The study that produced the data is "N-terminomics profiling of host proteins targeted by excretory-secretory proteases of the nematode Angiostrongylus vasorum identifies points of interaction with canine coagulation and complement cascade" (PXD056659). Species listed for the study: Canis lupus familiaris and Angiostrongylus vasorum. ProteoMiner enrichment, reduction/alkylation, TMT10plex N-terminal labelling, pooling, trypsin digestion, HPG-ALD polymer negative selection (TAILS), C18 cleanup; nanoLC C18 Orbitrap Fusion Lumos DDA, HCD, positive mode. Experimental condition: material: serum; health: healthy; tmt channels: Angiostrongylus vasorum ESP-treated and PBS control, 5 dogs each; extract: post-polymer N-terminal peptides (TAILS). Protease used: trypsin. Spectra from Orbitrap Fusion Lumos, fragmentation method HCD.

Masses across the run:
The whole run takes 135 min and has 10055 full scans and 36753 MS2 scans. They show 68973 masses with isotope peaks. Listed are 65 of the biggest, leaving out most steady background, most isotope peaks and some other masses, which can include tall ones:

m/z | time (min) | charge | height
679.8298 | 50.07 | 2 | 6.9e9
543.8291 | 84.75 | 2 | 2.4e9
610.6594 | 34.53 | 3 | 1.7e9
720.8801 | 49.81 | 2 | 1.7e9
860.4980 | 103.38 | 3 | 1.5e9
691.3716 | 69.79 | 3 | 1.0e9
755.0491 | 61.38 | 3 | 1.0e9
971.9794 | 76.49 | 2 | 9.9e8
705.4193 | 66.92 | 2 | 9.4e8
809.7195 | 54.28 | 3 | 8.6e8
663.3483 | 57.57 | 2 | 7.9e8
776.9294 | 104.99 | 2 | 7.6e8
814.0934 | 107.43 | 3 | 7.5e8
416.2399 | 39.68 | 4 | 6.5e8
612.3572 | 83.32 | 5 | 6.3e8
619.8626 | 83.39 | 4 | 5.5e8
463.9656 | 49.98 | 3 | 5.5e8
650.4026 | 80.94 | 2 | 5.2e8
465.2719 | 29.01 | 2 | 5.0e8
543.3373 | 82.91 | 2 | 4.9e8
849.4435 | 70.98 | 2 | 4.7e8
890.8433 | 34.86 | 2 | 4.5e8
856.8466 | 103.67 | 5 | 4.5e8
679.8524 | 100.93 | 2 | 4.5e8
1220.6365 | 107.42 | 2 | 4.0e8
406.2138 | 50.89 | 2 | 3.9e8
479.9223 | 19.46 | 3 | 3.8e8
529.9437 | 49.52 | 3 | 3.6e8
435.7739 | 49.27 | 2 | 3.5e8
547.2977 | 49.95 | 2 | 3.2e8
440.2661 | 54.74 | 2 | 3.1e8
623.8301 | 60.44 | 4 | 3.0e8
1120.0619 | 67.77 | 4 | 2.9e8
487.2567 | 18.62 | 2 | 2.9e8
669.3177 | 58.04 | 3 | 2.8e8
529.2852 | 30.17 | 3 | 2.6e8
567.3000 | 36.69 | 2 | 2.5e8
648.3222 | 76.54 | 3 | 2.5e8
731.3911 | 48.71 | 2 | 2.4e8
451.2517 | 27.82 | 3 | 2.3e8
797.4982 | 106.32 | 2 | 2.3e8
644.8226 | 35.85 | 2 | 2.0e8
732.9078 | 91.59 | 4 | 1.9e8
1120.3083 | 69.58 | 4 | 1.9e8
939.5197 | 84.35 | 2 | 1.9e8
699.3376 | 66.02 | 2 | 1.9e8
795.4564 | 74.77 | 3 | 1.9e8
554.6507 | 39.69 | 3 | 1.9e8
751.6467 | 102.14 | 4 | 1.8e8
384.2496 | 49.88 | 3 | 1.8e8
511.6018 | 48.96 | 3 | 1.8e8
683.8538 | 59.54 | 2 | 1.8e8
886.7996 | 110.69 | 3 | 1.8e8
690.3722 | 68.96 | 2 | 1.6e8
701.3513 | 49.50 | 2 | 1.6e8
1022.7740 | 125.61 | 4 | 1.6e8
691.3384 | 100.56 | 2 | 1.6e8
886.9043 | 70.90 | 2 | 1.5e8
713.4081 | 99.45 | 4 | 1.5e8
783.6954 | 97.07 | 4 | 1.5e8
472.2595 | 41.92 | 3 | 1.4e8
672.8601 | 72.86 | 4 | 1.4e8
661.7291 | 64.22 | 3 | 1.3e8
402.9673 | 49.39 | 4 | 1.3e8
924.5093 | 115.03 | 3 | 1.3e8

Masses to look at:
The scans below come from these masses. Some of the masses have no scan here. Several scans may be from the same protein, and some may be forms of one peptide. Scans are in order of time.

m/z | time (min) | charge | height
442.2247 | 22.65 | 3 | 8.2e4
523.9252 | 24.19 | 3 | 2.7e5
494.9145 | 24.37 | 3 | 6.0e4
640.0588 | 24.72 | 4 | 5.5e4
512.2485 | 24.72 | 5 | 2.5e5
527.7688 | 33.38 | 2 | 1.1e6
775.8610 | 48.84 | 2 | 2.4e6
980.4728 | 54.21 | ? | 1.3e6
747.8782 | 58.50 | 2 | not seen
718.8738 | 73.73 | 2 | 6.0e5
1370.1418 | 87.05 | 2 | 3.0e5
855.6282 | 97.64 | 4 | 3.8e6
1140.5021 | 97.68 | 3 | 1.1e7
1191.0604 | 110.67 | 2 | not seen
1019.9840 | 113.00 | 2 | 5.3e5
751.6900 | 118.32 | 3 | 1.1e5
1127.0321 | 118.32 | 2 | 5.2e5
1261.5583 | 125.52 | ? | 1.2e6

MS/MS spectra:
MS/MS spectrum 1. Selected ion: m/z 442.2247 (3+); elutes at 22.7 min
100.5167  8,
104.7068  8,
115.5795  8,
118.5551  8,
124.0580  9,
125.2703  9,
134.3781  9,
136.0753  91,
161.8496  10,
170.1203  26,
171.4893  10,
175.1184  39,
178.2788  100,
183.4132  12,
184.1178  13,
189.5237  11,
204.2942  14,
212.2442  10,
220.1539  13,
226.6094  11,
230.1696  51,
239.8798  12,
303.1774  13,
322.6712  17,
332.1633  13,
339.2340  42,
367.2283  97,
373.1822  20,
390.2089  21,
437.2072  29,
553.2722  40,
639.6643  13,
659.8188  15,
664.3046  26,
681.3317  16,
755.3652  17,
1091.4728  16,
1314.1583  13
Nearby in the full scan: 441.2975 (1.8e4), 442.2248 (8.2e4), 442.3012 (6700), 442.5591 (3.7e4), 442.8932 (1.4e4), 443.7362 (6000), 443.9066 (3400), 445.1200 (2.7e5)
Explained peaks: 175.1184 [y1 +R] | 303.1774 [y2 +Q] | 390.2089 [y3 +S] | 553.2722 [y4 +Y] | 681.3317 [y5 +Q] | 367.2283 [b1 +[TMT6plex]-H] | 184.1178 [b1^2] | 322.6712 [b3^2 +YN] | 373.1822 [y3-17] | 664.3046 [y5-17] | 332.1633 [y5-18^2] | 755.3652 [b4-17] | 339.2340 [a1] | 136.0753 [imm(Y)] | 230.1696 [whole tag]
Peptide call: [TMT6plex]-HYNQYSQR (near certain, 99%)
Protein: Fibronectin (FN1, Q28275, Canis lupus)

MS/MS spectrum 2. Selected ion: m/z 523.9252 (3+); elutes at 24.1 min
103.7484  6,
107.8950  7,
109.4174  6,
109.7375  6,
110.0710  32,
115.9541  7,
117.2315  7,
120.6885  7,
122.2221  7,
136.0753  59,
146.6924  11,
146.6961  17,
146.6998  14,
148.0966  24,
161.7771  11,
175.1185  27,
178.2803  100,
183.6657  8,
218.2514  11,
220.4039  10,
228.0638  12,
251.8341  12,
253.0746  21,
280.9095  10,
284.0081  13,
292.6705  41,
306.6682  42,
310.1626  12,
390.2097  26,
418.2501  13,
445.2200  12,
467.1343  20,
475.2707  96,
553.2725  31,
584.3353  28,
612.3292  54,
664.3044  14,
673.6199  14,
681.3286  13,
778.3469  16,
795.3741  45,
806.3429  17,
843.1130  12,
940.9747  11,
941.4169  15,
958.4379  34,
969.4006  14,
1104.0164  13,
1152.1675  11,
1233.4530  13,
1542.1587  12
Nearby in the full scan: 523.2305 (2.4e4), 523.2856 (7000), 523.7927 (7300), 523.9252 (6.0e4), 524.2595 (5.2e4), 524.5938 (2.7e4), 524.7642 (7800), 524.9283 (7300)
Relative to scan 1, this peptide measures about 245.10 Da heavier. The peaks in common include that scan's y1, y3, y4 and y5. Shifted by that mass, divided by the ion's charge: that scan's b1 to 612.3292 (b4 here), b1^2 to 306.6682 (b4^2 here), b3^2 to 445.2200 (b6^2 here).
Explained peaks: 175.1185 [y1 +R] | 390.2097 [y3 +SQ] | 553.2725 [y4 +Y] | 681.3286 [y5 +Q] | 795.3741 [y6 +N] | 958.4379 [y7 +Y] | 418.2501 [b2 +[TMT6plex]-ST] | 475.2707 [b3 +G] | 612.3292 [b4 +H] | 306.6682 [b4^2] | 445.2200 [b6^2 +YN] | 664.3044 [y5-17] | 778.3469 [y6-17] | 941.4169 [y7-17] | 584.3353 [a4] | 110.0710 [imm(H)] | 136.0753 [imm(Y)]
Peptide call: [TMT6plex]-STGHYNQYSQR (near certain, 99%)
Protein: Fibronectin (FN1, Q28275, Canis lupus)

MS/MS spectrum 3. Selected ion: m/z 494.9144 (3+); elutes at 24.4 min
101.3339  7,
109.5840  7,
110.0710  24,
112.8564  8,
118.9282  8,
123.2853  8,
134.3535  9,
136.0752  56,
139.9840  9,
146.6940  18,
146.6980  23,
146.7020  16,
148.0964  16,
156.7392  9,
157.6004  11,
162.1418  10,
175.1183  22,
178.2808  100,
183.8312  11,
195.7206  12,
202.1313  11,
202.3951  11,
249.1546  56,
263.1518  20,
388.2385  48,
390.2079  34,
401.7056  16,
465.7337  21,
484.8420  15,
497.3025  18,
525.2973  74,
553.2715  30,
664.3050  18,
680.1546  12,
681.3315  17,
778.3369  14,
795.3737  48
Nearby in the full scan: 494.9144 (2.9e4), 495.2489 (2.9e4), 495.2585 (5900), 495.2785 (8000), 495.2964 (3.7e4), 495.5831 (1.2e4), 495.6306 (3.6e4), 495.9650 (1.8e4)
Relative to scan 2, this peptide measures about 87.03 Da lighter. Recurring here: that scan's y1, y3, y4, y5 and y6. Shifted by that mass, divided by the ion's charge: scan 2's b3 to 388.2385 (b2 here), b4 to 525.2973 (b3 here), b4^2 to 263.1518 (b3^2 here), b6^2 to 401.7056 (b5^2 here).
Explained peaks: 175.1183 [y1 +R] | 390.2079 [y3 +SQ] | 553.2715 [y4 +Y] | 681.3315 [y5 +Q] | 795.3737 [y6 +N] | 388.2385 [b2 +[TMT6plex]-TG] | 525.2973 [b3 +H] | 263.1518 [b3^2] | 401.7056 [b5^2 +YN] | 465.7337 [b6^2 +Q] | 664.3050 [y5-17] | 497.3025 [a3] | 110.0710 [imm(H)] | 136.0752 [imm(Y)]
Peptide call: [TMT6plex]-TGHYNQYSQR (near certain, 99%)
Protein: Fibronectin (FN1, Q28275, Canis lupus)

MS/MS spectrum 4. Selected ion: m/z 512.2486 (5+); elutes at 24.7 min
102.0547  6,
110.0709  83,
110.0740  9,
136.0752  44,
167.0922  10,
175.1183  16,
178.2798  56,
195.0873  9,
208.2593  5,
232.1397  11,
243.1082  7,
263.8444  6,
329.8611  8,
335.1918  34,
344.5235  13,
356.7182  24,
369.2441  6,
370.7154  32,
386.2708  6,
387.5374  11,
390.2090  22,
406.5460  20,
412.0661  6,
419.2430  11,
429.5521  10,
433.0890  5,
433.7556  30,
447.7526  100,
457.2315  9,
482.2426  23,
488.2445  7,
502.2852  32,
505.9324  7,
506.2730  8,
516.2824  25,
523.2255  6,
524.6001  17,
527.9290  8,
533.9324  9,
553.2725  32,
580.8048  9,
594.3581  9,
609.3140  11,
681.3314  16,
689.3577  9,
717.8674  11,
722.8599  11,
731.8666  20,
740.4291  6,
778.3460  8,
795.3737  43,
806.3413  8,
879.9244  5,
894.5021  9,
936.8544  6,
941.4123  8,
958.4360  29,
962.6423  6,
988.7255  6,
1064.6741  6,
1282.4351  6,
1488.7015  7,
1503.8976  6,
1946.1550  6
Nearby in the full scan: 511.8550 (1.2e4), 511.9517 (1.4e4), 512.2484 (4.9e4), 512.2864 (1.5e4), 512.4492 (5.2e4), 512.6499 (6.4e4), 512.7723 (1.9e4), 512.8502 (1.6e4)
Relative to scan 2, the neutral mass is about 987.45 Da heavier. Recurring here: scan 2's y1, y3, y4, y5, y6 and y7.
Explained peaks: 175.1183 [y1 +R] | 390.2090 [y3 +SQ] | 553.2725 [y4 +Y] | 681.3314 [y5 +Q] | 795.3737 [y6 +N] | 958.4360 [y7 +Y] | 386.2708 [b1 +[TMT6plex]-R] | 740.4291 [b5] | 370.7154 [b5^2] | 419.2430 [b6^2 +P] | 894.5021 [b7 +G] | 447.7526 [b7^2] | 516.2824 [b8^2 +H] | 344.5235 [b8^3] | 580.8048 [b9^2 +E] | 387.5374 [b9^3] | 609.3140 [b10^2 +G] | 406.5460 [b10^3] | 731.8666 [b13^2 +STG] | 488.2445 [b13^3] | 533.9324 [b14^3 +H] | 778.3460 [y6-17] | 941.4123 [y7-17] | 594.3581 [b4-17] | 722.8599 [b13-18^2] | 167.0922 [internal GH-28] | 195.0873 [internal GH] | 243.1082 [internal NQ] | 102.0547 [imm(E)] | 110.0709 [imm(H)] | 136.0752 [imm(Y)]
Peptide call: [TMT6plex]-RPGAEPGHEGSTGHYNQYSQR (near certain, 99%)
Protein: Fibronectin (FN1, Q28275, Canis lupus)

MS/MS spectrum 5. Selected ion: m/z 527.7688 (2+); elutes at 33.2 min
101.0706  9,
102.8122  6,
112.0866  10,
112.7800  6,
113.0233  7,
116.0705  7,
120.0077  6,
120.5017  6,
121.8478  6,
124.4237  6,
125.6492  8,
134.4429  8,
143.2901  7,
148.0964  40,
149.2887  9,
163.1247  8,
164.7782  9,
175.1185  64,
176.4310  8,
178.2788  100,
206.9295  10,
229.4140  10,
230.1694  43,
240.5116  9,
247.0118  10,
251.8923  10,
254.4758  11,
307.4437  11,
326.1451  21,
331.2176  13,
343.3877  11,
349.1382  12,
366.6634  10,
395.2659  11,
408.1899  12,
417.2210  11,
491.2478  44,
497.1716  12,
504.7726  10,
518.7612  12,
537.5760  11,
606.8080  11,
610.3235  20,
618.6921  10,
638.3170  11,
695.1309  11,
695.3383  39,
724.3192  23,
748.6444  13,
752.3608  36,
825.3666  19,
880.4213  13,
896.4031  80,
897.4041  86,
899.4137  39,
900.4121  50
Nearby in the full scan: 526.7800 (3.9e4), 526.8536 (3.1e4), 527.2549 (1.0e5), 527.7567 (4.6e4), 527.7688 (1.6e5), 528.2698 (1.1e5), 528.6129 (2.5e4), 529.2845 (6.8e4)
Explained peaks: 175.1185 [y1 +R] | 417.2210 [y4 +GGQ] | 724.3192 [y6 +C[Carbamidomethyl]F] | 331.2176 [b1 +[TMT6plex]-T] | 491.2478 [b2 +C[Carbamidomethyl]] | 638.3170 [b3 +F] | 695.3383 [b4 +G] | 752.3608 [b5 +G] | 880.4213 [b6 +Q] | 610.3235 [a3] | 518.7612 [precursor-18^2] | 101.0706 [imm(Q)] | 112.0866 [imm(R-17)] | 230.1694 [whole tag]
Peptide call: [TMT6plex]-TC[Carbamidomethyl]FGGQR (very likely, 95%)
Protein: Fibronectin (FN1, Q28275, Canis lupus)

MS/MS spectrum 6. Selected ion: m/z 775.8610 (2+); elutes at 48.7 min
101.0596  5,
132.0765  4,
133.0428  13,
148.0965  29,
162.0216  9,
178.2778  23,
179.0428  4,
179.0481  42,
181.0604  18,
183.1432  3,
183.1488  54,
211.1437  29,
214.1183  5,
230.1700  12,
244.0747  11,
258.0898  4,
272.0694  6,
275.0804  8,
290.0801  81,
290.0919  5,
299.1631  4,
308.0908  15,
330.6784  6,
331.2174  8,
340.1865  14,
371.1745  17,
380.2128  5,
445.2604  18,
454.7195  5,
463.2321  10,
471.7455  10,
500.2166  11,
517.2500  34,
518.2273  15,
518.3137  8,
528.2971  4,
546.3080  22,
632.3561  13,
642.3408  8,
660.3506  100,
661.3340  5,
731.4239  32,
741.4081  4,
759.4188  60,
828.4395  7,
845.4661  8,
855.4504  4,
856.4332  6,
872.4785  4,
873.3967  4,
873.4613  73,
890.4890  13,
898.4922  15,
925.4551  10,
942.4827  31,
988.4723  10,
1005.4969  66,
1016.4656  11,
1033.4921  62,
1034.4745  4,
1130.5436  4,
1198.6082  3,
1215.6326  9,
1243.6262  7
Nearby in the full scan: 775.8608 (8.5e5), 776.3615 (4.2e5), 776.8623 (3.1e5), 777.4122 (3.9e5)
Explained peaks: 179.0481 [y1 +C[Carbamidomethyl]] | 308.0908 [y2 +E] | 518.2273 [y4 +PI] | 331.2174 [b1 +[TMT6plex]-T] | 445.2604 [b2 +N] | 546.3080 [b3 +T] | 660.3506 [b4 +N] | 759.4188 [b5 +V] | 873.4613 [b6 +N] | 1033.4921 [b7 +C[Carbamidomethyl]] | 1130.5436 [b8 +P] | 1243.6262 [b9 +I] | 290.0801 [y2-18] | 500.2166 [y4-18] | 528.2971 [b3-18] | 642.3408 [b4-18] | 741.4081 [b5-18] | 855.4504 [b6-18] | 856.4332 [b6-17] | 1016.4656 [b7-17] | 518.3137 [a3] | 632.3561 [a4] | 731.4239 [a5] | 845.4661 [a6] | 1005.4969 [a7] | 1215.6326 [a9] | 183.1488 [internal PI-28] | 211.1437 [internal PI] | 214.1183 [internal NV] | 258.0898 [internal C[Carbamidomethyl]P] | 275.0804 [internal NC[Carbamidomethyl]] | 340.1865 [internal PIE] | 371.1745 [internal C[Carbamidomethyl]PI] | 133.0428 [imm(C(cam))] | 230.1700 [whole tag]
Peptide call: [TMT6plex]-TNTNVNC[Carbamidomethyl]PIEC[Carbamidomethyl] (near certain, 99%)
Protein: Fibronectin (FN1, Q28275, Canis lupus)

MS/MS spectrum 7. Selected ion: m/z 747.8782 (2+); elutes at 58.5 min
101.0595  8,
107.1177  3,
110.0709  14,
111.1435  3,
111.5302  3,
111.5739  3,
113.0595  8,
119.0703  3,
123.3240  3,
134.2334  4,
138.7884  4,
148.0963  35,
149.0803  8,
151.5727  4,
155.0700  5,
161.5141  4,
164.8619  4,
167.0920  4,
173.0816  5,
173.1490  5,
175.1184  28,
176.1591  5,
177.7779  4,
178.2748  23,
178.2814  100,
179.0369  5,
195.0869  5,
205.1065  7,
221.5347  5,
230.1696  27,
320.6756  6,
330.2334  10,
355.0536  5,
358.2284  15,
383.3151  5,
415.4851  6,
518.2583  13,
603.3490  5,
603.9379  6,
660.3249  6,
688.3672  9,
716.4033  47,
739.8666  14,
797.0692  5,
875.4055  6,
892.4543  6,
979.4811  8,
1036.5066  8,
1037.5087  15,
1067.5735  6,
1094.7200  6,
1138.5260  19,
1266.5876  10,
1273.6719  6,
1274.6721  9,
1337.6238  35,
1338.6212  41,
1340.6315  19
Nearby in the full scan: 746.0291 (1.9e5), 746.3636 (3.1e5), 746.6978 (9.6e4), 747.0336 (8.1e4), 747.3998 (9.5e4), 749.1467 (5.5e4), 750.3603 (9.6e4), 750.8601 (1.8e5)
Explained peaks: 175.1184 [y1 +R] | 660.3249 [y6] | 358.2284 [b1 +[TMT6plex]-Q] | 518.2583 [b2 +C[Carbamidomethyl]] | 688.3672 [b4 +LG] | 892.4543 [b6 +FG] | 979.4811 [b7 +S] | 1036.5066 [b8 +G] | 330.2334 [a1] | 603.3490 [a3] | 110.0709 [imm(H)] | 230.1696 [whole tag]
Peptide call: [TMT6plex]-QC[Carbamidomethyl]LGFGSGHFR (near certain, 99%)
Protein: Fibronectin (FN1, Q28275, Canis lupus)

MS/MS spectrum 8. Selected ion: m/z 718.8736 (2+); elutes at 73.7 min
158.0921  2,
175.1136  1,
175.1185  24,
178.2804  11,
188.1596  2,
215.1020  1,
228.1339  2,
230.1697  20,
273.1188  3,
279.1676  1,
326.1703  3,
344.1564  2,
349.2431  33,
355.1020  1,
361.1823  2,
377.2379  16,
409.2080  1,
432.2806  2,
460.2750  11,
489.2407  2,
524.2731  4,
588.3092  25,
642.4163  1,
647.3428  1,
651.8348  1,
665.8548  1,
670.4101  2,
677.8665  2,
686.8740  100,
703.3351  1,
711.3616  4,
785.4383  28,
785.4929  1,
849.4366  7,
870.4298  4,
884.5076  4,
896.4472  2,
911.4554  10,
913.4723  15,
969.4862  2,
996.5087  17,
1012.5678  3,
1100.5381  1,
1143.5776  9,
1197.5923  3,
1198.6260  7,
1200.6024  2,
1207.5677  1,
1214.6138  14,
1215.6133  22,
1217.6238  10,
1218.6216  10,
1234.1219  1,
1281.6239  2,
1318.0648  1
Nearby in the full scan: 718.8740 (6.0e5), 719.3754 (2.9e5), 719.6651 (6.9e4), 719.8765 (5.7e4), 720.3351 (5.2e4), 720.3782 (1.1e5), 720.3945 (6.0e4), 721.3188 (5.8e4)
Explained peaks: 175.1185 [y1 +R] | 361.1823 [y3 +AD] | 489.2407 [y4 +Q] | 588.3092 [y5 +V] | 703.3351 [y6 +D] | 913.4723 [y8 +PL] | 377.2379 [b1 +[TMT6plex]-F] | 524.2731 [b2 +M[Oxidation]] | 849.4366 [b5 +PLD] | 158.0921 [y1-17] | 273.1188 [y2-17] | 344.1564 [y3-17] | 896.4472 [y8-17] | 996.5087 [y9-64] | 460.2750 [b2-64] | 670.4101 [b4-64] | 785.4383 [b5-64] | 884.5076 [b6-64] | 1012.5678 [b7-64] | 1198.6260 [b9-64] | 349.2431 [a1] | 686.8740 [precursor-64^2] | 326.1703 [internal PLD] | 230.1697 [whole tag]
Peptide call: [TMT6plex]-FM[Oxidation]PLDVQADR (near certain, 99%)
Protein: Fibronectin (FN1, Q28275, Canis lupus)

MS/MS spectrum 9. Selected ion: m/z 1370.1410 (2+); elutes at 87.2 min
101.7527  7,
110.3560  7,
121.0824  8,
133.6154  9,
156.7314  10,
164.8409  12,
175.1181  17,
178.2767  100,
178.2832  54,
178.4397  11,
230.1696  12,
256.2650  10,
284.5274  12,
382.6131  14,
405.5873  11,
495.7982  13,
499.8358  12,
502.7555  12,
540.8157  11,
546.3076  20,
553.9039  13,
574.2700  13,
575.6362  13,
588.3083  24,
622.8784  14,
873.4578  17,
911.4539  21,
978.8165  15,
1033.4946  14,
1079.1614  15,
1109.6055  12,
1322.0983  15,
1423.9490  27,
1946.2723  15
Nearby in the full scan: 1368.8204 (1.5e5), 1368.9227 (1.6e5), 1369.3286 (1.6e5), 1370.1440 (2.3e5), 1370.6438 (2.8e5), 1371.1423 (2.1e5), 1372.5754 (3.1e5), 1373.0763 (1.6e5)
Compared with scan 6, this peptide measures about 1188.56 Da heavier. Shared peaks include that scan's b3, b6 and b7.
Explained peaks: 175.1181 [y1 +R] | 588.3083 [y5] | 546.3076 [b3 +[TMT6plex]-TNT] | 873.4578 [b6 +NVN] | 1033.4946 [b7 +C[Carbamidomethyl]] | 230.1696 [whole tag]
Peptide call: [TMT6plex]-TNTNVNC[Carbamidomethyl]PIEC[Carbamidomethyl]FM[Oxidation]PLDVQADR (very likely, 85%)
Protein: Fibronectin (FN1, Q28275, Canis lupus)

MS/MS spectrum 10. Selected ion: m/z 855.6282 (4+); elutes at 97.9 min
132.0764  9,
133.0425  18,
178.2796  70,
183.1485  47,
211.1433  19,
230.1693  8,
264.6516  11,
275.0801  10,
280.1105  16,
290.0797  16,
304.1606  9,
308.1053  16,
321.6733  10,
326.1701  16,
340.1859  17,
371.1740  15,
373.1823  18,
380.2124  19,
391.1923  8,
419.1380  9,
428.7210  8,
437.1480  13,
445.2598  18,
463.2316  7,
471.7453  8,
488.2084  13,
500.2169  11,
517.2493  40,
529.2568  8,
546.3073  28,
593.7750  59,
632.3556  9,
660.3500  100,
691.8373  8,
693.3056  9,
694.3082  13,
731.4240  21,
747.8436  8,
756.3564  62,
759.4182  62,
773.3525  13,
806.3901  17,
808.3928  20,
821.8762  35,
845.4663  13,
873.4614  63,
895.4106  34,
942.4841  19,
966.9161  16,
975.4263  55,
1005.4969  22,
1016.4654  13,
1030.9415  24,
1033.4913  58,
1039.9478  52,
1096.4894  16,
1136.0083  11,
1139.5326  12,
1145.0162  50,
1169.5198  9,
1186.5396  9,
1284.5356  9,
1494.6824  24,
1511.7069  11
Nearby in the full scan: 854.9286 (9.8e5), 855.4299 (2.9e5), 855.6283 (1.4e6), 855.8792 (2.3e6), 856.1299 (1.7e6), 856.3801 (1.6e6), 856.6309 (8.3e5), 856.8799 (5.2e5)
Compared with scan 6, the neutral mass is about 1868.78 Da heavier. Recurring here: scan 6's b2, b3, b4, b5, b6 and b7.
Explained peaks: 304.1606 [y2 +RE] | 445.2598 [b2 +[TMT6plex]-TN] | 546.3073 [b3 +T] | 660.3500 [b4 +N] | 759.4182 [b5 +V] | 873.4614 [b6 +N] | 1033.4913 [b7 +C[Carbamidomethyl]] | 373.1823 [y3-98] | 488.2084 [y4-98] | 773.3525 [y6-98] | 1186.5396 [y10-98] | 593.7750 [y10-98^2] | 1511.7069 [y13-98] | 756.3564 [y13-98^2] | 821.8762 [y14-98^2] | 895.4106 [y15-98^2] | 975.4263 [y16-98^2] | 1039.9478 [y17-98^2] | 1096.4894 [y18-98^2] | 1145.0162 [y19-98^2] | 1016.4654 [b7-17] | 632.3556 [a4] | 731.4240 [a5] | 845.4663 [a6] | 1005.4969 [a7] | 183.1485 [internal PI-28] | 211.1433 [internal PI] | 275.0801 [internal NC[Carbamidomethyl]] | 280.1105 [internal C[Carbamidomethyl]F-28] | 290.0797 [internal EC[Carbamidomethyl]] | 308.1053 [internal C[Carbamidomethyl]F] | 326.1701 [internal PLD] | 340.1859 [internal PIE] | 371.1740 [internal C[Carbamidomethyl]PI] | 419.1380 [internal EC[Carbamidomethyl]F-18] | 437.1480 [internal EC[Carbamidomethyl]F] | 500.2169 [internal C[Carbamidomethyl]PIE] | 133.0425 [imm(C(cam))] | 230.1693 [whole tag]
Peptide call: [TMT6plex]-TNTNVNC[Carbamidomethyl]PIEC[Carbamidomethyl]FMPLDVQADREDS[Phospho]RE (very likely, 95%)
Protein: Fibronectin (FN1, Q28275, Canis lupus)

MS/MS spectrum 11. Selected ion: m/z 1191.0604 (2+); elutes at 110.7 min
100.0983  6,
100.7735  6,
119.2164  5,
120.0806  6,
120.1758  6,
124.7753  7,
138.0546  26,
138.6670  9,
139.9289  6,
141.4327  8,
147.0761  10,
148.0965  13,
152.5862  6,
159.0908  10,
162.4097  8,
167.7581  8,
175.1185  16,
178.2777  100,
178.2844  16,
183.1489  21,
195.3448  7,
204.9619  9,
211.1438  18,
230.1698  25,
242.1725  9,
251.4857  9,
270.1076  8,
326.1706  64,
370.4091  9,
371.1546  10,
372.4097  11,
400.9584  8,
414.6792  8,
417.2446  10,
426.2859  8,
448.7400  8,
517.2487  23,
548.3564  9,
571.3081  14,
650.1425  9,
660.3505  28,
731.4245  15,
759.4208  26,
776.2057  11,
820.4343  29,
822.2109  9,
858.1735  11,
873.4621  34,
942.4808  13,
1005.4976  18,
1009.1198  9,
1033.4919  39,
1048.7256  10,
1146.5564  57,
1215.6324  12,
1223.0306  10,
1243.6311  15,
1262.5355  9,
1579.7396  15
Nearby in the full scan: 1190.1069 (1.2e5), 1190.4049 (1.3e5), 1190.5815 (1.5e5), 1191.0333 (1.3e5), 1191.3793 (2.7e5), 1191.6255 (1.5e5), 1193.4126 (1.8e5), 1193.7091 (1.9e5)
Against scan 6, the neutral mass is about 830.40 Da heavier. Shared peaks include scan 6's b4, b5, b6, b7 and b9.
Explained peaks: 147.0761 [y1 +Q] | 571.3081 [y5] | 660.3505 [b4] | 759.4208 [b5 +V] | 873.4621 [b6 +N] | 1033.4919 [b7 +C[Carbamidomethyl]] | 1243.6311 [b9 +PI] | 731.4245 [a5] | 1005.4976 [a7] | 1215.6324 [a9] | 120.0806 [imm(F)] | 230.1698 [whole tag]
Peptide call: [TMT6plex]-TNTNVNC[Carbamidomethyl]PIEC[Carbamidomethyl]FMPLDVQ (very likely, 90%)
Protein: Fibronectin (FN1, Q28275, Canis lupus)

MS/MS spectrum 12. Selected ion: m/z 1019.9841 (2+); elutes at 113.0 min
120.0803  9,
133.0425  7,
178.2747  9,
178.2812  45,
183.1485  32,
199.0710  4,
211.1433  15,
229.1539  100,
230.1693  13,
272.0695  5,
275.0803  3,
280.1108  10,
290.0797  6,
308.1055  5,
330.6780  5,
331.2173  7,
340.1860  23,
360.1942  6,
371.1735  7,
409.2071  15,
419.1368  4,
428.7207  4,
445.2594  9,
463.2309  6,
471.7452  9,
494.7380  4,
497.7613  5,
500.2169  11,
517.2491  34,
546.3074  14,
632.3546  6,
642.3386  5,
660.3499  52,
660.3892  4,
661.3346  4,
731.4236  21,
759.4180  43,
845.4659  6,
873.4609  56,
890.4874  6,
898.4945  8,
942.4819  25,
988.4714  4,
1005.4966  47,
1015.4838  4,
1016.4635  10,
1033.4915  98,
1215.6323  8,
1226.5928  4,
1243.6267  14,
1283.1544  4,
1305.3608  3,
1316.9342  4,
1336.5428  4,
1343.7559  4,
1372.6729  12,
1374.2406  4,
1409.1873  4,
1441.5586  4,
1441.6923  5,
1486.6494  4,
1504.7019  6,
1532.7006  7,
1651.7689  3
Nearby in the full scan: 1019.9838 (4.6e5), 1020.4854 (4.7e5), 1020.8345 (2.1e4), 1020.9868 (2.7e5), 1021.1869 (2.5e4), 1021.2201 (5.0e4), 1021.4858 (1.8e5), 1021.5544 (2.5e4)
Against scan 11, this peptide measures about 342.15 Da lighter. The peaks in common include scan 11's b4, b5, b6, b7 and b9. Shifted by that mass: scan 11's y5 to 229.1539 (y2 here).
Explained peaks: 229.1539 [y2 +PL] | 360.1942 [y3 +M] | 331.2173 [b1 +[TMT6plex]-T] | 445.2594 [b2 +N] | 546.3074 [b3 +T] | 660.3499 [b4 +N] | 759.4180 [b5 +V] | 873.4609 [b6 +N] | 1033.4915 [b7 +C[Carbamidomethyl]] | 1243.6267 [b9 +PI] | 1372.6729 [b10 +E] | 1532.7006 [b11 +C[Carbamidomethyl]] | 211.1433 [y2-18] | 642.3386 [b4-18] | 1015.4838 [b7-18] | 1016.4635 [b7-17] | 1226.5928 [b9-17] | 632.3546 [a4] | 731.4236 [a5] | 845.4659 [a6] | 1005.4966 [a7] | 1215.6323 [a9] | 1504.7019 [a11] | 272.0695 [internal EC[Carbamidomethyl]-18] | 275.0803 [internal NC[Carbamidomethyl]] | 280.1108 [internal C[Carbamidomethyl]F-28] | 290.0797 [internal EC[Carbamidomethyl]] | 308.1055 [internal C[Carbamidomethyl]F] | 340.1860 [internal PIE] | 371.1735 [internal C[Carbamidomethyl]PI] | 500.2169 [internal C[Carbamidomethyl]PIE] | 120.0803 [imm(F)] | 133.0425 [imm(C(cam))] | 230.1693 [whole tag]
Peptide call: [TMT6plex]-TNTNVNC[Carbamidomethyl]PIEC[Carbamidomethyl]FMPL (near certain, 99%)
Protein: Fibronectin (FN1, Q28275, Canis lupus)

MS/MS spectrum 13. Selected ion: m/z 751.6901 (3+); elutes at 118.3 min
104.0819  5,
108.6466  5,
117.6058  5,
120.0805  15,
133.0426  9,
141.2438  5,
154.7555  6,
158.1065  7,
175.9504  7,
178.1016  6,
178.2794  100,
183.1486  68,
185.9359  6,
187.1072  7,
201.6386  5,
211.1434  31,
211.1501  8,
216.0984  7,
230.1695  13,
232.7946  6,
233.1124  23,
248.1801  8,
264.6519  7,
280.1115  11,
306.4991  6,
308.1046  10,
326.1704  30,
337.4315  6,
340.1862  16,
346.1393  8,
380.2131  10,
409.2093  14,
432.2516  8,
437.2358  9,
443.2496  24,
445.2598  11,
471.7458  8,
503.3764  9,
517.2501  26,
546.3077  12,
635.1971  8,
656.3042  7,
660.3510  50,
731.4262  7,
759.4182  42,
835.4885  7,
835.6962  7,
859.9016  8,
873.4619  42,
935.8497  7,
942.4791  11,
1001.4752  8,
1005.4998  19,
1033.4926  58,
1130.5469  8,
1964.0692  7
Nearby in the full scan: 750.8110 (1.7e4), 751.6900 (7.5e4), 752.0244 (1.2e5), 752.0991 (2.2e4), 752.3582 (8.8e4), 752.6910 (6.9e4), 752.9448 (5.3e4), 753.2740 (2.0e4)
Compared with scan 11, the neutral mass is about 128.06 Da lighter. Shared peaks include scan 11's b4, b5, b6 and b7. Shifted by that mass: that scan's y5 to 443.2496 (y4 here).
Explained peaks: 233.1124 [y2 +DV] | 443.2496 [y4 +PL] | 445.2598 [b2 +[TMT6plex]-TN] | 546.3077 [b3 +T] | 660.3510 [b4 +N] | 759.4182 [b5 +V] | 873.4619 [b6 +N] | 1033.4926 [b7 +C[Carbamidomethyl]] | 1130.5469 [b8 +P] | 731.4262 [a5] | 1005.4998 [a7] | 326.1704 [internal PLD] | 340.1862 [internal PIE] | 120.0805 [imm(F)] | 133.0426 [imm(C(cam))] | 230.1695 [whole tag]
Peptide call: [TMT6plex]-TNTNVNC[Carbamidomethyl]PIEC[Carbamidomethyl]FMPLDV (near certain, 99%)
Protein: Fibronectin (FN1, Q28275, Canis lupus)

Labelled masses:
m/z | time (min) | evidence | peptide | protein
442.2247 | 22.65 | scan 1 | [TMT6plex]-HYNQYSQR | FN1
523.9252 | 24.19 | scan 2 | [TMT6plex]-STGHYNQYSQR | FN1
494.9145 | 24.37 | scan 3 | [TMT6plex]-TGHYNQYSQR | FN1
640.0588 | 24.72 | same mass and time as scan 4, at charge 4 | [TMT6plex]-RPGAEPGHEGSTGHYNQYSQR | FN1
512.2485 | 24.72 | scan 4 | [TMT6plex]-RPGAEPGHEGSTGHYNQYSQR | FN1
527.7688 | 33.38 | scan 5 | [TMT6plex]-TC[Carbamidomethyl]FGGQR | FN1
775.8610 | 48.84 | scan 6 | [TMT6plex]-TNTNVNC[Carbamidomethyl]PIEC[Carbamidomethyl] | FN1
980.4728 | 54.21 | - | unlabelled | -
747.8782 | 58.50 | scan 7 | [TMT6plex]-QC[Carbamidomethyl]LGFGSGHFR | FN1
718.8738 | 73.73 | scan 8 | [TMT6plex]-FM[Oxidation]PLDVQADR | FN1
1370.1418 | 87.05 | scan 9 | [TMT6plex]-TNTNVNC[Carbamidomethyl]PIEC[Carbamidomethyl]FM[Oxidation]PLDVQADR | FN1
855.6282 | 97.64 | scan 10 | [TMT6plex]-TNTNVNC[Carbamidomethyl]PIEC[Carbamidomethyl]FMPLDVQADREDS[Phospho]RE | FN1
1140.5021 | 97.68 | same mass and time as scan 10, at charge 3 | [TMT6plex]-TNTNVNC[Carbamidomethyl]PIEC[Carbamidomethyl]FMPLDVQADREDS[Phospho]RE | FN1
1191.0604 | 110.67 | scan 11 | [TMT6plex]-TNTNVNC[Carbamidomethyl]PIEC[Carbamidomethyl]FMPLDVQ | FN1
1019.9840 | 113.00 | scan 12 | [TMT6plex]-TNTNVNC[Carbamidomethyl]PIEC[Carbamidomethyl]FMPL | FN1
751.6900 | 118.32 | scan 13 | [TMT6plex]-TNTNVNC[Carbamidomethyl]PIEC[Carbamidomethyl]FMPLDV | FN1
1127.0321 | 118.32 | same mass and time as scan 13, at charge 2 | [TMT6plex]-TNTNVNC[Carbamidomethyl]PIEC[Carbamidomethyl]FMPLDV | FN1
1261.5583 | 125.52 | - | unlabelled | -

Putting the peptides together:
- Scans 1, 2, 3, 4, 5, 6, 7, 8, 9, 10, 11, 12 and 13: 13 peptides of Fibronectin (FN1, Q28275, Canis lupus). These scans cover residues 2057-2067, 2143-2149, 2158-2178 and 2183-2208 of its 2208 residues.